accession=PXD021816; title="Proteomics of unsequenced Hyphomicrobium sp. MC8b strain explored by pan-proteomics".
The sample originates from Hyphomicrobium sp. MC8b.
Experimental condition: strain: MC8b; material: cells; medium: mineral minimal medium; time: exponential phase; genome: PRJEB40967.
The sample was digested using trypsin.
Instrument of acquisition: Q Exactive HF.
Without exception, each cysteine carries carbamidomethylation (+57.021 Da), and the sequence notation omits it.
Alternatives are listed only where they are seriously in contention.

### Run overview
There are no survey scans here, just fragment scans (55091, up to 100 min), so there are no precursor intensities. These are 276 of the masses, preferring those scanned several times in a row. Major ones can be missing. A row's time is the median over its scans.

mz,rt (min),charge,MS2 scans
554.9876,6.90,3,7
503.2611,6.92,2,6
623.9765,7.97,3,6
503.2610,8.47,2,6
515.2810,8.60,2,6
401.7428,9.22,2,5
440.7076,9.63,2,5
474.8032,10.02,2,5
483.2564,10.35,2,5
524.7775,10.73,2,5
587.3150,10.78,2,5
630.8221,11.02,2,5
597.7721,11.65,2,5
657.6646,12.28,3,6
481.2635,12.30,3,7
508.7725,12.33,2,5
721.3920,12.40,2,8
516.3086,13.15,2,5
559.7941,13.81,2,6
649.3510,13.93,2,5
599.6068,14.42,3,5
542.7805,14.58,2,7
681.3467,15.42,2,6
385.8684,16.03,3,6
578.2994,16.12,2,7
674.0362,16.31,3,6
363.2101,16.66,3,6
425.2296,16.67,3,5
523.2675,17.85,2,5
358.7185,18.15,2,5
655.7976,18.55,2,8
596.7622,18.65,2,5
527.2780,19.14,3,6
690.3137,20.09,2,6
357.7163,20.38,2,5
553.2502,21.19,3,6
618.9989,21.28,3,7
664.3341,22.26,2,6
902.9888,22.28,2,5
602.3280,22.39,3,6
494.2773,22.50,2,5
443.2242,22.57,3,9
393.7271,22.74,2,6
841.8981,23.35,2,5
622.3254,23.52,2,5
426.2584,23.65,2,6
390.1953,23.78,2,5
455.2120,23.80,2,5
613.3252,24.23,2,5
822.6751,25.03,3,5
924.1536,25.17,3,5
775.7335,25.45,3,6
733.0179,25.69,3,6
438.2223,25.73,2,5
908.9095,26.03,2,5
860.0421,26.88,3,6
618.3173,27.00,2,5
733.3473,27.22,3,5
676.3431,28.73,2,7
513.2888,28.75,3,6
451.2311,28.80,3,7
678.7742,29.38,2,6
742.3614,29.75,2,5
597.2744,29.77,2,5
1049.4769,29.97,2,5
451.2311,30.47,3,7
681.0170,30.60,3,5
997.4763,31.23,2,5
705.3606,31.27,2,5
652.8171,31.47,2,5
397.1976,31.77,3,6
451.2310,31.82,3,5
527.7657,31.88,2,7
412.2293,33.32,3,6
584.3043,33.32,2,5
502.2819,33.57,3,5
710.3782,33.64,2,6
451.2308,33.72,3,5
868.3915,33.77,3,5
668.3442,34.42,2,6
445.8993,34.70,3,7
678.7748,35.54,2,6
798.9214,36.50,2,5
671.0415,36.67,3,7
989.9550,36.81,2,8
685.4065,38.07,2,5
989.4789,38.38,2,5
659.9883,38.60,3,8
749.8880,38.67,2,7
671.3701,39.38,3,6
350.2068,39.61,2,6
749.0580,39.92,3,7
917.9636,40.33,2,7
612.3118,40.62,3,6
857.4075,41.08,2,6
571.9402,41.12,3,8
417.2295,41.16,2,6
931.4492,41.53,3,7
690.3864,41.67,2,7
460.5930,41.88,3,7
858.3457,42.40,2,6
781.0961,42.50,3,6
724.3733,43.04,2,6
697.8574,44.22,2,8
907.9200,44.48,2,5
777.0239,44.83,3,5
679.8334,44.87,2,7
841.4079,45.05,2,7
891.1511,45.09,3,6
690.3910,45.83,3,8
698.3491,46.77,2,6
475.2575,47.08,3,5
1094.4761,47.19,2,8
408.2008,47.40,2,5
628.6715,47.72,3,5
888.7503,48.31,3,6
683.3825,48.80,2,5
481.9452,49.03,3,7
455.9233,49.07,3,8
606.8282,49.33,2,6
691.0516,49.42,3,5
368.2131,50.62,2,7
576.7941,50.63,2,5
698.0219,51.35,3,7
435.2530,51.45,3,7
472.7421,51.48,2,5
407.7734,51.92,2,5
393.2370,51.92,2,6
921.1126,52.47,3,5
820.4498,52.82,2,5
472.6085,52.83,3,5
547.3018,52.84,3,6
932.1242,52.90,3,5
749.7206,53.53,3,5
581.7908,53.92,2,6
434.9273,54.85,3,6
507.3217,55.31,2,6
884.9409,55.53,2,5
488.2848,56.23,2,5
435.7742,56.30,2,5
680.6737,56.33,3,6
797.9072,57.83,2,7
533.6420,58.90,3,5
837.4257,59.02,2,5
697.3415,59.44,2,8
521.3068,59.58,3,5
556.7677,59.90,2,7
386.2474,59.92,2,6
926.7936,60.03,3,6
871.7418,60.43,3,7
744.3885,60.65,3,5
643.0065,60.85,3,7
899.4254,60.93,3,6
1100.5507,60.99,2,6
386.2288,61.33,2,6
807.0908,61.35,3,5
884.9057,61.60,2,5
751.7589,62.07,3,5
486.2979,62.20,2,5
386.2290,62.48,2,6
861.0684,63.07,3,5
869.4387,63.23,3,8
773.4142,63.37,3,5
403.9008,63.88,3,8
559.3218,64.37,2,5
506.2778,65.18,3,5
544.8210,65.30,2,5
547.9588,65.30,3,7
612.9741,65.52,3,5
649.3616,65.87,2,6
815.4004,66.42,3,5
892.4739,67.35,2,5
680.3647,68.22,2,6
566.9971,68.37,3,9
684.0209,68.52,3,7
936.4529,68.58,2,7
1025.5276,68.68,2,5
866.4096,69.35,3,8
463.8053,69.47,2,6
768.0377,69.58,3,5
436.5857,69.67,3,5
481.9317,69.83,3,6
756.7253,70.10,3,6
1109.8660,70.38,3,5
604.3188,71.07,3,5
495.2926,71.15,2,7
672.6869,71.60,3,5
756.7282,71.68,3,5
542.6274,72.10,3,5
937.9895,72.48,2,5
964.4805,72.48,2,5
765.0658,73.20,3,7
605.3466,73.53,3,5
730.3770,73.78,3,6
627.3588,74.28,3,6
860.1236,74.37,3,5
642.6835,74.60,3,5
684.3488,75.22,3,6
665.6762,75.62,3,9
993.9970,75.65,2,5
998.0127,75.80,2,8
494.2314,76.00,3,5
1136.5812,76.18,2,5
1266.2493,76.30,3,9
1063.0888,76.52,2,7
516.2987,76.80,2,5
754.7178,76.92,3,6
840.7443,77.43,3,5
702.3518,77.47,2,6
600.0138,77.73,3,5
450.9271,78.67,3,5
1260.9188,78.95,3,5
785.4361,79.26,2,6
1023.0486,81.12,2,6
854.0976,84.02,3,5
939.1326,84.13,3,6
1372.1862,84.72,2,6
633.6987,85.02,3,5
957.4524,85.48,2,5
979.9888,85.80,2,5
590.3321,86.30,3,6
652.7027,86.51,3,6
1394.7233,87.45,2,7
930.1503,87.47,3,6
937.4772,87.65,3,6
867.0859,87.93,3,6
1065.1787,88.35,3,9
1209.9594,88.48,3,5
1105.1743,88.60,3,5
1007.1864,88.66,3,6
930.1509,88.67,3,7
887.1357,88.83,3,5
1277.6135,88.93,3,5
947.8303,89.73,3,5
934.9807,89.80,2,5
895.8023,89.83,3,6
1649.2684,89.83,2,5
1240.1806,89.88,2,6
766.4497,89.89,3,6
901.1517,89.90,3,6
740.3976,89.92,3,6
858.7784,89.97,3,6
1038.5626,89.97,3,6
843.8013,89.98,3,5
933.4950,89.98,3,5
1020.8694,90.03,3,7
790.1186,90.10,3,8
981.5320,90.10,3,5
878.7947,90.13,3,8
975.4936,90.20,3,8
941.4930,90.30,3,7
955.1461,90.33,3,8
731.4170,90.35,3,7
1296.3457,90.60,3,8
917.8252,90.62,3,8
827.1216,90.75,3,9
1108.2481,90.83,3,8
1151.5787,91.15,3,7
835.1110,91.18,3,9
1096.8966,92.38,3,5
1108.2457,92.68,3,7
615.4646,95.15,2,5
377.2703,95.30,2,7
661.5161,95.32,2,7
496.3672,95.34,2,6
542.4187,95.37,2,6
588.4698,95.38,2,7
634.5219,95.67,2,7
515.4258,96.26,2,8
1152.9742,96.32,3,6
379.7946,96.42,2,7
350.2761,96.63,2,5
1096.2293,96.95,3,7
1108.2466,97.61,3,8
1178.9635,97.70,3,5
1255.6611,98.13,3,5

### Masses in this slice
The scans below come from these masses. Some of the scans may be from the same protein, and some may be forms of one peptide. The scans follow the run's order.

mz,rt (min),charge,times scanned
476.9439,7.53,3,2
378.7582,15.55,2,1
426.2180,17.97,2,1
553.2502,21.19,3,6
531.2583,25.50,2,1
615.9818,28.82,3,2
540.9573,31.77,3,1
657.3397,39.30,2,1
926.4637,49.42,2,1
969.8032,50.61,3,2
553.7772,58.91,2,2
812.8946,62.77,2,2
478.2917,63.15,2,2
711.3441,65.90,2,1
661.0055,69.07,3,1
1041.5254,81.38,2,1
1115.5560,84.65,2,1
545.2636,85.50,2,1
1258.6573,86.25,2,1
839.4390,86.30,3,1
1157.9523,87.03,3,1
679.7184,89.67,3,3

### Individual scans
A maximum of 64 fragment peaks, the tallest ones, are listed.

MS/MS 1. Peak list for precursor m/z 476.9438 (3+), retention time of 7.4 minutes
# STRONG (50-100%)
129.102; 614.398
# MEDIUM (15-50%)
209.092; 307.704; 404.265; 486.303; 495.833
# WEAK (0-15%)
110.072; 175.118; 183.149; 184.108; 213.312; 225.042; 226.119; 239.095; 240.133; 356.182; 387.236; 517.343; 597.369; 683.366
Fragment ions: no assignments
Best match: not identified

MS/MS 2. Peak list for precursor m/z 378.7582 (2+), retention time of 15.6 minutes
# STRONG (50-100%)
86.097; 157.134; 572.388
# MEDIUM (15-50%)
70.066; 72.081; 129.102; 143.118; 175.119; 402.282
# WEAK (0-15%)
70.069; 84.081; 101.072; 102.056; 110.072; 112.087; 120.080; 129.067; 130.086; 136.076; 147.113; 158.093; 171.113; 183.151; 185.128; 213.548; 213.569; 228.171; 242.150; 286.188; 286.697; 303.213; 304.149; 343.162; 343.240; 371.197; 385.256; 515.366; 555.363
Fragment ions:
Imm-V	72.081
Imm-K-NH3	84.081
Imm-L/I	86.097
int AG-CO	101.072
Imm-R-NH3	112.087
int AG	129.067
int GL-CO	143.118
a2	157.134
y1-NH3	158.093
int GL	171.113
y1	175.119
b2	185.128
int VK	228.171
b3	242.150
y2-NH3	286.188
y5^2	286.697
y2	303.213
y3-NH3	385.256
y3	402.282
y4	515.366
y5-NH3	555.363
y5	572.388
Best match: LAGLVKR
Probability: 70%
Also possible: ALGVIKR (prob. 10%)

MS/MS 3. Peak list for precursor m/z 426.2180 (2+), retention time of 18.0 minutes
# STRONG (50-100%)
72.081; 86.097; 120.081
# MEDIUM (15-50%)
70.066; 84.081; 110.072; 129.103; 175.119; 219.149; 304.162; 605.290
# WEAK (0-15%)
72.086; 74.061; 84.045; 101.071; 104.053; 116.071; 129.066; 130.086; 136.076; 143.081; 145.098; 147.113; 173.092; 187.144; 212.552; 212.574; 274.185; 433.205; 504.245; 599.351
Fragment ions:
Imm-V	72.081
Imm-T	74.061
Imm-E-H2O	84.045
Imm-F	120.081
int TA-CO	145.098
int TA	173.092
y1	175.119
a2	219.149
y2	304.162
y3	433.205
y4	504.245
y5	605.290
Best match: VFTAEER
Probability: 98%

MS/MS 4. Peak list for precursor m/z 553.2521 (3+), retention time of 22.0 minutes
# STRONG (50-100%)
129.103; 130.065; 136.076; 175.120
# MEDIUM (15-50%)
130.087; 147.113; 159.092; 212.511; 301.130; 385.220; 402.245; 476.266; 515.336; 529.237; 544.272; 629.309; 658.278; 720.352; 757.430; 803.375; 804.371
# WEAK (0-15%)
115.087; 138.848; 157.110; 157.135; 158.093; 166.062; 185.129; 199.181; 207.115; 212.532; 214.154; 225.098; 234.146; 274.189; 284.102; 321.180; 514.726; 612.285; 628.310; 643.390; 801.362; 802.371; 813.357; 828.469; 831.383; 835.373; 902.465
Fragment ions: no assignments
Best match: no reliable match

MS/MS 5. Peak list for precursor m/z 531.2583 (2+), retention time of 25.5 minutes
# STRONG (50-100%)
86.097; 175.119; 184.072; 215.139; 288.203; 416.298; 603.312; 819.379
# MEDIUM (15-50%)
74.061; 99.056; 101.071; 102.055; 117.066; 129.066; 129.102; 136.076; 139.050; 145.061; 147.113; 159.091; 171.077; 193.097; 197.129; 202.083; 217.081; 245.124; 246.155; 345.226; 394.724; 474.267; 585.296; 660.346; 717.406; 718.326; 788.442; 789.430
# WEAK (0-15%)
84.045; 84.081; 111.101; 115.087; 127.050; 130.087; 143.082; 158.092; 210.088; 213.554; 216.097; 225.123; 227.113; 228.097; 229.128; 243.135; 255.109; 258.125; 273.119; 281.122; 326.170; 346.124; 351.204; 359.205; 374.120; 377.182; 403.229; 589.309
Fragment ions: no assignments
Best match: none found
Seems to contain ions of: GSGAAWDLRK/2 at m/z 530.78, with b2 145.061, y1 147.113, b3 202.083, b4 273.119, y3 416.298, y5 717.406, y6 788.442

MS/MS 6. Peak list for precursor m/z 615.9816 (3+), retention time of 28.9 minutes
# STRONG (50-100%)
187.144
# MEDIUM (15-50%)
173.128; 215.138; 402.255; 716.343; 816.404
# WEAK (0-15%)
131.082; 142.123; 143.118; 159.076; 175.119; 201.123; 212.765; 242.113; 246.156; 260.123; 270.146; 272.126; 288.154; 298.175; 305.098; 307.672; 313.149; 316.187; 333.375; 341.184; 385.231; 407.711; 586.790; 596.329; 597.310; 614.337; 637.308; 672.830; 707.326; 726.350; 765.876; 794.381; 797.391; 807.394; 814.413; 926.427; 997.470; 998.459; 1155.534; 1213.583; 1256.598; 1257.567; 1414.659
Fragment ions:
int SA-CO	131.082
int SA	159.076
int TV-CO	173.128
y1	175.119
a2	187.144
int TV	201.123
b2	215.138
int SAT-H2O	242.113
y2	246.156
int SAT	260.123
int TVS-H2O	270.146
int TVS	288.154
b3-H2O	298.175
b3	316.187
y11^2	586.790
y12^2	637.308
y13^2	672.830
y14-H2O^2	707.326
y14^2	716.343
y15^2	765.876
y16-H2O^2	807.394
y16^2	816.404
y9-NH3	997.470
y11-NH3	1155.534
y12-NH3	1256.598
y14-NH3	1414.659
Best match: TITVSATGTVEAEPDQAR
Probability: 60%

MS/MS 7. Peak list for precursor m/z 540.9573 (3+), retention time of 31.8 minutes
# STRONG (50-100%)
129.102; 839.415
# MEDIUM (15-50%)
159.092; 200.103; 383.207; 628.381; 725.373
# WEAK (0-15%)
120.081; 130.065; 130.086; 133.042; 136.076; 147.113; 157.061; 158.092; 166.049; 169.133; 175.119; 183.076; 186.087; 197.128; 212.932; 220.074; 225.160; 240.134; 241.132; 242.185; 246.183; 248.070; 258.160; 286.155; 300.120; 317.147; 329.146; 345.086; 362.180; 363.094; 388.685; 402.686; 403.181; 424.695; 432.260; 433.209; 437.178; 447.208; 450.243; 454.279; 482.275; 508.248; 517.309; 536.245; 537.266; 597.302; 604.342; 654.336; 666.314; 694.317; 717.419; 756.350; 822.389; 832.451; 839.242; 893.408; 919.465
Fragment ions:
y1-H2O	129.102
y1-NH3	130.086
y1	147.113
Imm-W	159.092
b2-NH3	183.076
b2	200.103
y2	246.183
int PSD	300.120
b3	329.146
int PVW	383.207
y3	432.260
int PSDH	437.178
b8^2	447.208
int VPVW	482.275
int PSDHV	536.245
b5-NH3	537.266
y5	628.381
b7	756.350
b8	893.408
Best match: AQEKPSDHVPVWVK isolated at M+1
Probability: 99%

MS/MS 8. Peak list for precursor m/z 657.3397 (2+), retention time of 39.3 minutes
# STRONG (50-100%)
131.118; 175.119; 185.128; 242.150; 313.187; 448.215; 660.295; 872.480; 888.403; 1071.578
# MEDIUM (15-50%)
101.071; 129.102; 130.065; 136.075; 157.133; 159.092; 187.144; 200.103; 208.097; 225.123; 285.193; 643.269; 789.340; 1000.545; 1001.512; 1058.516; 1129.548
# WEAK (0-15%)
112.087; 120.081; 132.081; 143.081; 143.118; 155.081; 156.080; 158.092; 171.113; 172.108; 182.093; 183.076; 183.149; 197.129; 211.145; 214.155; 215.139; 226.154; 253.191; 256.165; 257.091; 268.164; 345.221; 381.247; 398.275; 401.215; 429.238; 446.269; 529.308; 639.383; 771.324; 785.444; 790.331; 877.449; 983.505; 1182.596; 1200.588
Fragment ions:
Imm-R-NH3	112.087
int AA	143.081
int GL-CO	143.118
a2	157.133
y1-NH3	158.092
int GL	171.113
y1	175.119
b2	185.128
int AAG	200.103
int AGL	242.150
b3	256.165
a4	285.193
b4	313.187
y4	448.215
y6-NH3	643.269
y6	660.295
y7-H2O	771.324
y7	789.340
y8	888.403
y10	1058.516
y11	1129.548
y12	1200.588
Best match: IAAGLVEPDSGER
Probability: 99%

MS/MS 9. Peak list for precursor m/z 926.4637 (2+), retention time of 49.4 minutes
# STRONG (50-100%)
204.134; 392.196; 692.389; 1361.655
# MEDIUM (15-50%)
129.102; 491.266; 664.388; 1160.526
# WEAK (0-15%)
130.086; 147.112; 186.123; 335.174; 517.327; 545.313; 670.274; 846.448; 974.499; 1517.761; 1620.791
Fragment ions:
y1-H2O	129.102
y1-NH3	130.086
y1	147.112
y2-H2O	186.123
y2	204.134
y3	335.174
y4	392.196
y5	491.266
a5	517.327
b5	545.313
a6	664.388
b6	692.389
b8	846.448
y12	1160.526
b13	1361.655
b15	1517.761
Best match: ARAFVFPGQGSQDVGMGK
Probability: 90%

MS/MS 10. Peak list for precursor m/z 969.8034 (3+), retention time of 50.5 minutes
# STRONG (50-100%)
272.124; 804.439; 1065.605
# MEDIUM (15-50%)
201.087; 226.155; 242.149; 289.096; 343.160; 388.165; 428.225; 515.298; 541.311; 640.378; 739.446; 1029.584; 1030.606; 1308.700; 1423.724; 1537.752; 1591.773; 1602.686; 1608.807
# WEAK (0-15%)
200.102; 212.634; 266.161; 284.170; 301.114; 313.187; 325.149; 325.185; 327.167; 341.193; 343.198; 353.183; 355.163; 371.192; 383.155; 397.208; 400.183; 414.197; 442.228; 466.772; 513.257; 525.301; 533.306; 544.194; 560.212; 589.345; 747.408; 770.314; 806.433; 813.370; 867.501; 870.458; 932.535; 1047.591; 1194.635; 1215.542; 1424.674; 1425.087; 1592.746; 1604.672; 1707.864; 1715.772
Fragment ions:
int AQ	200.102
int AE	201.087
b3	242.149
y2-H2O	266.161
int AAE	272.124
y2	284.170
int CQ	289.096
int QGD	301.114
int PTQ	327.167
y3	341.193
int AAEA	343.160
a4	343.198
b4-H2O	353.183
b4	371.192
int VCQ	388.165
int EAAQ	400.183
y4	428.225
b5	442.228
b6	513.257
int PTQVV	525.301
y10^2	533.306
y5	541.311
y6	640.378
y7	739.446
b9	813.370
y8	867.501
y10-H2O	1047.591
y10	1065.605
y11	1194.635
y12	1308.700
y13	1423.724
y14	1537.752
y15-NH3	1591.773
y15	1608.807
y16	1707.864
Best match: VAAEAAQGDVCQVANDNEPTQVVLSGHK
Probability: 99%

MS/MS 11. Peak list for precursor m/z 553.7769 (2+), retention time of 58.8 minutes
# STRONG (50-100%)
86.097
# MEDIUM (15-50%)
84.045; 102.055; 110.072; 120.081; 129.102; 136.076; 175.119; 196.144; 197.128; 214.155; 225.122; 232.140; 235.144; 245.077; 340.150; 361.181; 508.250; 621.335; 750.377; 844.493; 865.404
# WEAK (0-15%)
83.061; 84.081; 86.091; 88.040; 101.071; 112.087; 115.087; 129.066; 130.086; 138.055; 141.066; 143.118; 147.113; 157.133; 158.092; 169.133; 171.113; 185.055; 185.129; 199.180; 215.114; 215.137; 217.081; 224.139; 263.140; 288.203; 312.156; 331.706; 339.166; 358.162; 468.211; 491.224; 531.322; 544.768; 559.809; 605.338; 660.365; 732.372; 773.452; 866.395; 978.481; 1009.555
Fragment ions:
Imm-E-H2O	84.045
Imm-L/I	86.097
Imm-D	88.040
a1	101.071
Imm-E	102.055
Imm-R-NH3	112.087
Imm-F	120.081
y1-NH3	158.092
y1	175.119
a2	214.155
y2-NH3	215.114
int DE-CO	217.081
b2-H2O	224.139
b2-NH3	225.122
y2	232.140
int DE	245.077
b3-H2O	339.166
b3-NH3	340.150
int LDE	358.162
y3	361.181
b4-H2O	468.211
y4-NH3	491.224
y4	508.250
precursor-H2O^2	544.768
y5	621.335
y6-H2O	732.372
y6	750.377
y7	865.404
y8	978.481
Best match: QLDELFEGR
Probability: 99%

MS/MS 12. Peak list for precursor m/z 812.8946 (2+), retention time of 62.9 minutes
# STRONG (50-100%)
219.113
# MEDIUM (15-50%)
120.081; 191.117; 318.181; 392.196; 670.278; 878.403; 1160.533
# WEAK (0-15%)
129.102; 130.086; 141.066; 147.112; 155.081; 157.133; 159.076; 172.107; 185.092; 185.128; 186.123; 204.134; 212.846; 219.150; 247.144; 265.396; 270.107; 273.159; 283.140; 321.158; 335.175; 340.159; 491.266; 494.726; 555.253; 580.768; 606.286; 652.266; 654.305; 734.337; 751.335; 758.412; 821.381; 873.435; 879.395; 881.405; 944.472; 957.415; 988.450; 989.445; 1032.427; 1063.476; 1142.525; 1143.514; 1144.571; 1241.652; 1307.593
Compared with scan 9, the neutral mass is about 227.14 Da lighter. The peaks in common include that scan's y1, y2, y3, y4, y5 and y12. Moved by the same mass: that scan's b5 to 318.181 (b3 here).
Fragment ions:
Imm-F	120.081
y1-H2O	129.102
y1-NH3	130.086
y1	147.112
int PG	155.081
y2-H2O	186.123
a2	191.117
y2	204.134
b2	219.113
int FV-CO	219.150
int FV	247.144
int PGQ	283.140
b3	318.181
y3	335.175
int PGQG	340.159
y4	392.196
y5	491.266
y10-H2O^2	494.726
int PGQGSQ	555.253
y12^2	580.768
y6	606.286
y13^2	654.305
y8	821.381
b9-H2O	873.435
y9	878.403
y10-H2O	988.450
y10-NH3	989.445
y11	1063.476
y12-H2O	1142.525
y12-NH3	1143.514
y12	1160.533
y13	1307.593
Best match: AFVFPGQGSQDVGMGK
Probability: 99%

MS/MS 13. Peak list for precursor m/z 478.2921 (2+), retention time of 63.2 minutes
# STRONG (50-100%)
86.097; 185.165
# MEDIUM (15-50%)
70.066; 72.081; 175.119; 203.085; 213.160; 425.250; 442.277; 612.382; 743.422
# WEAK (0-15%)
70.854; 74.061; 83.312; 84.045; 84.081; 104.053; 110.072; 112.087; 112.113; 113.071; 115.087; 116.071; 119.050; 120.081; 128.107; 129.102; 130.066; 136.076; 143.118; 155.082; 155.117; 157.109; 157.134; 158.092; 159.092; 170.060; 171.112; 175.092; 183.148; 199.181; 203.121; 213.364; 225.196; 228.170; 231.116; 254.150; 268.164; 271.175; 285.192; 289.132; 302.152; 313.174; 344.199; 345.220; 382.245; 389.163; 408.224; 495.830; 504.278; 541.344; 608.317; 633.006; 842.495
Fragment ions:
Imm-P	70.066
Imm-V	72.081
Imm-L/I	86.097
Imm-M	104.053
Imm-R-NH3	112.087
int AV-CO	143.118
int PG	155.082
y1-H2O	157.109
y1-NH3	158.092
int AV	171.112
int MA-CO	175.092
y1	175.119
a2	185.165
int MA	203.085
int VM-CO	203.121
b2	213.160
int VM	231.116
int VPG	254.150
int AVP	268.164
y5^2	271.175
int VMA	302.152
b3	344.199
y3	345.220
y4-NH3	425.250
y4	442.277
y5	541.344
y6	612.382
y7	743.422
y8	842.495
Best match: LVMAVPGLR
Probability: 99%

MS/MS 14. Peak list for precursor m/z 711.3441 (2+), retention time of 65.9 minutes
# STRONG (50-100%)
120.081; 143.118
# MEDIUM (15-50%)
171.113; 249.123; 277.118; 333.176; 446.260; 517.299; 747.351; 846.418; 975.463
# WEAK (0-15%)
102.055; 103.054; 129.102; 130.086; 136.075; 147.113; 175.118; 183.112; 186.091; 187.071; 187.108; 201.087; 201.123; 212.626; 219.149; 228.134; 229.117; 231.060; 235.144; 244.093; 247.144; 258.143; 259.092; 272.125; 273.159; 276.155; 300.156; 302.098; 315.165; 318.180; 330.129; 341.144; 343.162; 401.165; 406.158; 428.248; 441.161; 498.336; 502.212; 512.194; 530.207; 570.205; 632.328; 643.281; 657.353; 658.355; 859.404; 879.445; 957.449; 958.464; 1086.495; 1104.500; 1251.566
Fragment ions:
Imm-E	102.055
Imm-F	120.081
y1-H2O	129.102
y1-NH3	130.086
a2	143.118
y1	147.113
b2	171.113
int DA	187.071
int EV-CO	201.123
int VF-CO	219.149
int EV	229.117
int DD	231.060
int VF	247.144
int FE-CO	249.123
y2-H2O	258.143
int EE	259.092
y2	276.155
int FE	277.118
int DAL	300.156
int DDA	302.098
y3-H2O	315.165
b3	318.180
int VDD	330.129
y3	333.176
int VDDA	401.165
int FEE	406.158
y4-H2O	428.248
y4	446.260
y5	517.299
y6	632.328
y7	747.351
y8	846.418
y9-H2O	957.449
y9	975.463
y10-H2O	1086.495
y10	1104.500
y11	1251.566
Best match: AVFEEVDDALGEK
Probability: 99%

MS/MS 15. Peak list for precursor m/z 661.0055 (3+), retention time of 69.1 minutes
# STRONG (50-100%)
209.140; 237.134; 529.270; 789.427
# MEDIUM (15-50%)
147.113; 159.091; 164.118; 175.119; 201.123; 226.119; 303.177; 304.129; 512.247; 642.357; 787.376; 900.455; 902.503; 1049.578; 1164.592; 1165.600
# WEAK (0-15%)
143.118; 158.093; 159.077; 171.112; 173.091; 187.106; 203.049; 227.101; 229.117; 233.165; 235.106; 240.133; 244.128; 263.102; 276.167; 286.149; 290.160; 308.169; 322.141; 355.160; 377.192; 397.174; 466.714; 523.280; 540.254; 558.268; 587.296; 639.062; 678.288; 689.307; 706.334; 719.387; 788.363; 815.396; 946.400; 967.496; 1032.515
Fragment ions:
int VA-CO	143.118
y1-NH3	158.093
int AS	159.077
int VA	171.112
y1	175.119
a2	209.140
int PE	227.101
int DF-CO	235.106
b2	237.134
int KD	244.128
int DF	263.102
y2-NH3	286.149
b3-H2O	290.160
y2	303.177
int ASY-H2O	304.129
b3	308.169
int ASY	322.141
int PEQ	355.160
b4-H2O	377.192
b8^2	466.714
y4-NH3	512.247
y4	529.270
b9^2	540.254
b5	558.268
y5	642.357
b6	689.307
y6	789.427
y7	902.503
y8	1049.578
y9	1164.592
y9+i	1165.600
Best match: HVASYMKDFLFLPEQR
Probability: 99%

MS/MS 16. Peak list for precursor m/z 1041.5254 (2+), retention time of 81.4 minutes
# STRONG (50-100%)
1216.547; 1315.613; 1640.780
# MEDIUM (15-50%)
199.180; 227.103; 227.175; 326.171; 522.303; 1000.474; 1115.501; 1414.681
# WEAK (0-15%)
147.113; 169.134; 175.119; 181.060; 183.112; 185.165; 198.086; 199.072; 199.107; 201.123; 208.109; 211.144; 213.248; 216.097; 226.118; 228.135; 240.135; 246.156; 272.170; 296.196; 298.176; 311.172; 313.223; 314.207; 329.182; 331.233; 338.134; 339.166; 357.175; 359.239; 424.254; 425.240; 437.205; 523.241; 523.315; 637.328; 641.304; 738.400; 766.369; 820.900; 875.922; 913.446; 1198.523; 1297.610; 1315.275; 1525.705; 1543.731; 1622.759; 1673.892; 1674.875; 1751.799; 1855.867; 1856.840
Fragment ions: no assignments
Best match: no reliable match

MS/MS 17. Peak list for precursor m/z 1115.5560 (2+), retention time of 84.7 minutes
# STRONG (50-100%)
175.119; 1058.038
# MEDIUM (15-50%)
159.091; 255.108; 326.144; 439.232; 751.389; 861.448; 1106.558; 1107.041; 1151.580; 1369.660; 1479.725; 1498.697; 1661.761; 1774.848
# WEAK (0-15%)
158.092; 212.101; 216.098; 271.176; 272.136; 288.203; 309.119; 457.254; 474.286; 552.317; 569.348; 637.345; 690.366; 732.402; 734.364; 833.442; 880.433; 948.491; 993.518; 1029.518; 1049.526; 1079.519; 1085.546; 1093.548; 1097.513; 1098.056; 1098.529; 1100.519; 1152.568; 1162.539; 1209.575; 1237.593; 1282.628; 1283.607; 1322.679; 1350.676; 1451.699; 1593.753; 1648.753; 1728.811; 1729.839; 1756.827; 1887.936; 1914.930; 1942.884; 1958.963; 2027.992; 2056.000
Fragment ions:
y1-NH3	158.092
Imm-W	159.091
y1	175.119
y2-NH3	271.176
y2	288.203
b3-NH3	326.144
b4-NH3	439.232
y3-NH3	457.254
y3	474.286
b5-NH3	552.317
b5	569.348
y4	637.345
b6	732.402
y5-NH3	734.364
y5	751.389
b7	861.448
y6	880.433
y7	993.518
b9	1079.519
precursor-H2O^2	1106.558
precursor-NH3^2	1107.041
y9	1151.580
b11	1237.593
a12	1322.679
b12	1350.676
y11	1369.660
b13	1479.725
y12	1498.697
b14	1593.753
y13	1661.761
b15	1756.827
y14	1774.848
y15	1887.936
b16	1942.884
a17	2027.992
b17	2056.000
Best match: GRT[Formyl]LLYEAM[Oxidation]GTLENYWLR
Probability: 65%
Also possible: [Formyl]-GRTLLYEAM[Oxidation]GTLENYWLR (prob. 25%)
Localization is not certain.

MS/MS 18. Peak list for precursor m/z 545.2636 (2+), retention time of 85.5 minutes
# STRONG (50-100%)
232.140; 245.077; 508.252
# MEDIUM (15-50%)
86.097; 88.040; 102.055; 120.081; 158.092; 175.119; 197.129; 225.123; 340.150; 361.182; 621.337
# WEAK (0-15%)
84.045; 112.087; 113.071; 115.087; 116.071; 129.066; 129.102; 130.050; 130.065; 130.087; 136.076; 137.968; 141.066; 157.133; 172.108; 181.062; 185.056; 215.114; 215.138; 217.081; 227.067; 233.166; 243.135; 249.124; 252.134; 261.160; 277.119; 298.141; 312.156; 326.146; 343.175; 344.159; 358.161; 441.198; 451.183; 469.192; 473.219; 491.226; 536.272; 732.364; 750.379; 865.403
Compared with scan 11, the neutral mass is about 17.03 Da lighter. Shared peaks include scan 11's y1, y2, y3, y4, y5, y6 and y7.
Fragment ions:
a1	84.045
Imm-L/I	86.097
Imm-D	88.040
Imm-E	102.055
Imm-R-NH3	112.087
Imm-F	120.081
y1-NH3	158.092
y1	175.119
a2	197.129
y2-NH3	215.114
int EL-CO	215.138
int DE-CO	217.081
b2	225.123
int DE-H2O	227.067
y2	232.140
int LF-CO	233.166
int EL	243.135
int DE	245.077
int FE-CO	249.124
int LF	261.160
int FE	277.119
a3	312.156
b3	340.150
y3-H2O	343.175
y3-NH3	344.159
int LDE	358.161
y3	361.182
a4	441.198
b4-H2O	451.183
b4	469.192
y4-NH3	491.226
y4	508.252
y5	621.337
y6-H2O	732.364
y6	750.379
y7	865.403
Best match: [Gln->pyro-Glu]-QLDELFEGR
Probability: 99%

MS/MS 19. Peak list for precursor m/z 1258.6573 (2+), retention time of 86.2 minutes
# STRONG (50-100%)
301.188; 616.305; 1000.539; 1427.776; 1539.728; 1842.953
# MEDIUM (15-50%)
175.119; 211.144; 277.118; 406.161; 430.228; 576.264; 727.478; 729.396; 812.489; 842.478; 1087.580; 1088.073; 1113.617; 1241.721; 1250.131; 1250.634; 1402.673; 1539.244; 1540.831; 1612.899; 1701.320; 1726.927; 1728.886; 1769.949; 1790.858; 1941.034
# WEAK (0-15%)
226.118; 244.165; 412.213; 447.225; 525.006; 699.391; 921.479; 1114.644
Relative to scan 14, the neutral mass is about 1094.63 Da heavier. Moved by the same mass: scan 14's y1 to 1241.721 (y11 here), y3 to 1427.776 (y13 here), y6 to 1726.927 (y16 here), y8 to 1941.034 (y18 here).
Fragment ions:
y2	244.165
int FE	277.118
y3	301.188
int FEE	406.161
y4-H2O	412.213
y4	430.228
b4	447.225
b5	576.264
y5	616.305
y6	729.396
y7	842.478
y17^2	921.479
y9	1000.539
y10	1113.617
y11	1241.721
precursor-NH3^2	1250.131
precursor-NH3^2+i	1250.634
y13	1427.776
y16	1726.927
y18	1941.034
Best match: AVFEEVDDALGEKLSAIIWEGPK
Probability: 90%

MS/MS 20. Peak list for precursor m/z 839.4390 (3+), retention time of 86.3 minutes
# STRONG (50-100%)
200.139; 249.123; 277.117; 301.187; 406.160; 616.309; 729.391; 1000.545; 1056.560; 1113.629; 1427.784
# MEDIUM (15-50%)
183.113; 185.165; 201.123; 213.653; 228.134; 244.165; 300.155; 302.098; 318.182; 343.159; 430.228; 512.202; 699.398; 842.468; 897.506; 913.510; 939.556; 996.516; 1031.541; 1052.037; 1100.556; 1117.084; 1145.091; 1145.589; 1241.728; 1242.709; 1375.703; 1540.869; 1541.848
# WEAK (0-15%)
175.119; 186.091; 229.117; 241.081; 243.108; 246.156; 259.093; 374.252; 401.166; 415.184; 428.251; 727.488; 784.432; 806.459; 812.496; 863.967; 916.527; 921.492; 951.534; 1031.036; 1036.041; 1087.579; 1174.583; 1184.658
Same neutral mass as scan 19, in a different charge state and at about the same time. The peaks in common include that scan's y5, y6, y7, y9, y10, y11, y13 and y17^2.
Fragment ions:
y2	244.165
int DAL	300.155
y3	301.187
int DDA	302.098
b3	318.182
int VDDA	401.166
int FEE	406.160
int DDAL	415.184
int LGEK	428.251
y4	430.228
y5	616.309
y6	729.391
y15^2	806.459
y7	842.468
y16^2	863.967
y8	913.510
y17^2	921.492
y9	1000.545
y10	1113.629
y11	1241.728
y13	1427.784
y14	1540.869
Best match: AVFEEVDDALGEKLSAIIWEGPK
Probability: 99%

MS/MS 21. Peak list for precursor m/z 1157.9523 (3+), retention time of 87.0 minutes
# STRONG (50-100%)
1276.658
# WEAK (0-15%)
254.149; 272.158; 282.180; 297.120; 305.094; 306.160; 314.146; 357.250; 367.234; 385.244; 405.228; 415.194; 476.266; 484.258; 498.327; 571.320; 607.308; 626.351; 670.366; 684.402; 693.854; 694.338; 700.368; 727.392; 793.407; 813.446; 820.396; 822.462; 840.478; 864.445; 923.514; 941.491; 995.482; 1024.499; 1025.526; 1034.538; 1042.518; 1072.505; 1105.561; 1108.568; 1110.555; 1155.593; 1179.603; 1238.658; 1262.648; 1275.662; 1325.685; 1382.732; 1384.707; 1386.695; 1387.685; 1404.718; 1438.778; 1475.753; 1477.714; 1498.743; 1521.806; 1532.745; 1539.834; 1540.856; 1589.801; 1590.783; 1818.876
Fragment ions:
b3-H2O	254.149
b3	272.158
int PAL	282.180
b4-H2O	367.234
b4	385.244
b5	498.327
int PKETLT	670.366
b6	684.402
y13-H2O^2	693.854
y13-NH3^2	694.338
b7	813.446
y9	995.482
b19-H2O^2	1025.526
b19^2	1034.538
y10	1108.568
y11	1179.603
y12	1276.658
b12	1325.685
y13-H2O	1386.695
y13-NH3	1387.685
y13	1404.718
b13	1438.778
y14	1475.753
b14-H2O	1521.806
b14	1539.834
y15	1589.801
Best match: LSAIIWEGPKETLTLTENAQPALM[Oxidation]AVSVAVM[Oxidation]R
Probability: 90%

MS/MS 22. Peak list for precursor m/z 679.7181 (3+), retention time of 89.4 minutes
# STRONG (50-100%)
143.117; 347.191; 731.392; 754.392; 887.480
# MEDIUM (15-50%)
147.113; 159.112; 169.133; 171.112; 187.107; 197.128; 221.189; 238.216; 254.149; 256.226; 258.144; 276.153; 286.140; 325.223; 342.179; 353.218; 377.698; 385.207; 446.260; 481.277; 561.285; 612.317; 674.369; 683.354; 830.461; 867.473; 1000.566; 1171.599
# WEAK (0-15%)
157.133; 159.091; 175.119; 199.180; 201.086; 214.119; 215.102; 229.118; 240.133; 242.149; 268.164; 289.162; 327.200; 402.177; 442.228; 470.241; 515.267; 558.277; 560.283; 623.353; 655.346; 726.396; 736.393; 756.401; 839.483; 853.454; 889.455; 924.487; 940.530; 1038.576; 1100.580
Fragment ions:
a2	143.117
y1	147.113
int VP-CO	169.133
b2	171.112
int DV-CO	187.107
int VP	197.128
int AE	201.086
int GVG	214.119
int DV	215.102
int ID	229.118
int PVG	254.149
y2-H2O	258.144
b3	268.164
y2	276.153
int GID	286.140
int LGVG	327.200
y3	347.191
int VPVG	353.218
int VGID	385.207
y4	446.260
int PVGVGA	481.277
y5	561.285
y6	674.369
y7	731.392
y8	830.461
b10	853.454
y9	887.480
b11	924.487
y10	1000.566
Best match: AVPVGVGAMAALLGVGIDVAEK
Probability: 99%

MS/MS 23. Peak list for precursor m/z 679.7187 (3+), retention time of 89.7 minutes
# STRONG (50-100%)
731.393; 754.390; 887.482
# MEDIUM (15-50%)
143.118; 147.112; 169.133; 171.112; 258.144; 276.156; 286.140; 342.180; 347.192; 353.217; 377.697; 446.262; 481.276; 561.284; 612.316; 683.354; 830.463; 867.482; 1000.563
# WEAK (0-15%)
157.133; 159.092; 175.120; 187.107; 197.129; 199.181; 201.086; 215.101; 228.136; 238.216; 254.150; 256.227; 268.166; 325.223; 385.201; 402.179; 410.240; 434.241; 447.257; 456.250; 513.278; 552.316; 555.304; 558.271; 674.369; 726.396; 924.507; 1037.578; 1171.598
The same precursor as scan 22 and at about the same time. Shared peaks include that scan's y3, y4, y5, y6, y7, y8, y9 and y10.
Fragment ions:
a2	143.118
y1	147.112
int VP-CO	169.133
b2	171.112
int DV-CO	187.107
int VP	197.129
int AE	201.086
int DV	215.101
int VGA	228.136
int PVG	254.150
y2-H2O	258.144
b3	268.166
y2	276.156
int GID	286.140
y3	347.192
int VPVG	353.217
int PVGVG	410.240
y4	446.262
int PVGVGA	481.276
y5	561.284
y6	674.369
y7	731.393
y8	830.463
y9	887.482
b11	924.507
y10	1000.563
b12	1037.578
Best match: AVPVGVGAMAALLGVGIDVAEK
Probability: 99%

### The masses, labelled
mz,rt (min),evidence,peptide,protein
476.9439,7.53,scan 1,not assigned,-
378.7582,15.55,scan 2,LAGLVKR (uncertain),"Malonyl CoA-acyl carrier protein transacylase (A0A1I7NWB8), if the peptide is right"
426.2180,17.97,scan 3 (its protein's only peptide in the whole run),VFTAEER,acpS (rests on one peptide)
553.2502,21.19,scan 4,not assigned,-
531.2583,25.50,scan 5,not assigned,-
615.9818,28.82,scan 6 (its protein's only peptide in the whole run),TITVSATGTVEAEPDQAR (uncertain),"26 kDa periplasmic immunogenic protein (N0BCM2), if the peptide is right (rests on one peptide)"
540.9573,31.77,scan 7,AQEKPSDHVPVWVK isolated at M+1,-
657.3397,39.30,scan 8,IAAGLVEPDSGER,a variant or close relative of uup
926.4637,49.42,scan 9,ARAFVFPGQGSQDVGMGK,Malonyl CoA-acyl carrier protein transacylase (A0A1I7NWB8)
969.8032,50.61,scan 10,VAAEAAQGDVCQVANDNEPTQVVLSGHK,Malonyl CoA-acyl carrier protein transacylase (A0A1I7NWB8)
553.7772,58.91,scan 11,QLDELFEGR,-
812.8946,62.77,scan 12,AFVFPGQGSQDVGMGK,Malonyl CoA-acyl carrier protein transacylase (A0A1I7NWB8)
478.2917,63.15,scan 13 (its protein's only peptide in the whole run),LVMAVPGLR,a variant or close relative of DUF4332 domain-containing protein (N0B5F1) (rests on one peptide)
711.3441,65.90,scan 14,AVFEEVDDALGEK,Malonyl CoA-acyl carrier protein transacylase (A0A1I7NWB8)
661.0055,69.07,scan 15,HVASYMKDFLFLPEQR,uup
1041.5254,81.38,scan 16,not assigned,-
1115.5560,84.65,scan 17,GRT[Formyl]LLYEAM[Oxidation]GTLENYWLR (site uncertain),-
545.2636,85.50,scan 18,[Gln->pyro-Glu]-QLDELFEGR,-
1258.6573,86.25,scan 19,AVFEEVDDALGEKLSAIIWEGPK,Malonyl CoA-acyl carrier protein transacylase (A0A1I7NWB8)
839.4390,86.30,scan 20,AVFEEVDDALGEKLSAIIWEGPK,Malonyl CoA-acyl carrier protein transacylase (A0A1I7NWB8)
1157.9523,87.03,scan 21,LSAIIWEGPKETLTLTENAQPALM[Oxidation]AVSVAVM[Oxidation]R,Malonyl CoA-acyl carrier protein transacylase (A0A1I7NWB8)
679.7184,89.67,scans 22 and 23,AVPVGVGAMAALLGVGIDVAEK,Malonyl CoA-acyl carrier protein transacylase (A0A1I7NWB8)

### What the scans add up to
- Scans 8 and 15: 2 peptides of ATP-binding protein Uup (uup, N0BER3, Hyphomicrobium denitrificans) or of its close relatives.
- Scans 9, 10, 12, 14, 19, 20, 21, 22 and 23: 7 peptides of Malonyl CoA-acyl carrier protein transacylase (SAMN04488557_3990, A0A1I7NWB8, Hyphomicrobium facile). These scans cover residues 2-19, 30-74 and 127-176 of its 315 residues. Scan 2 may belong here too.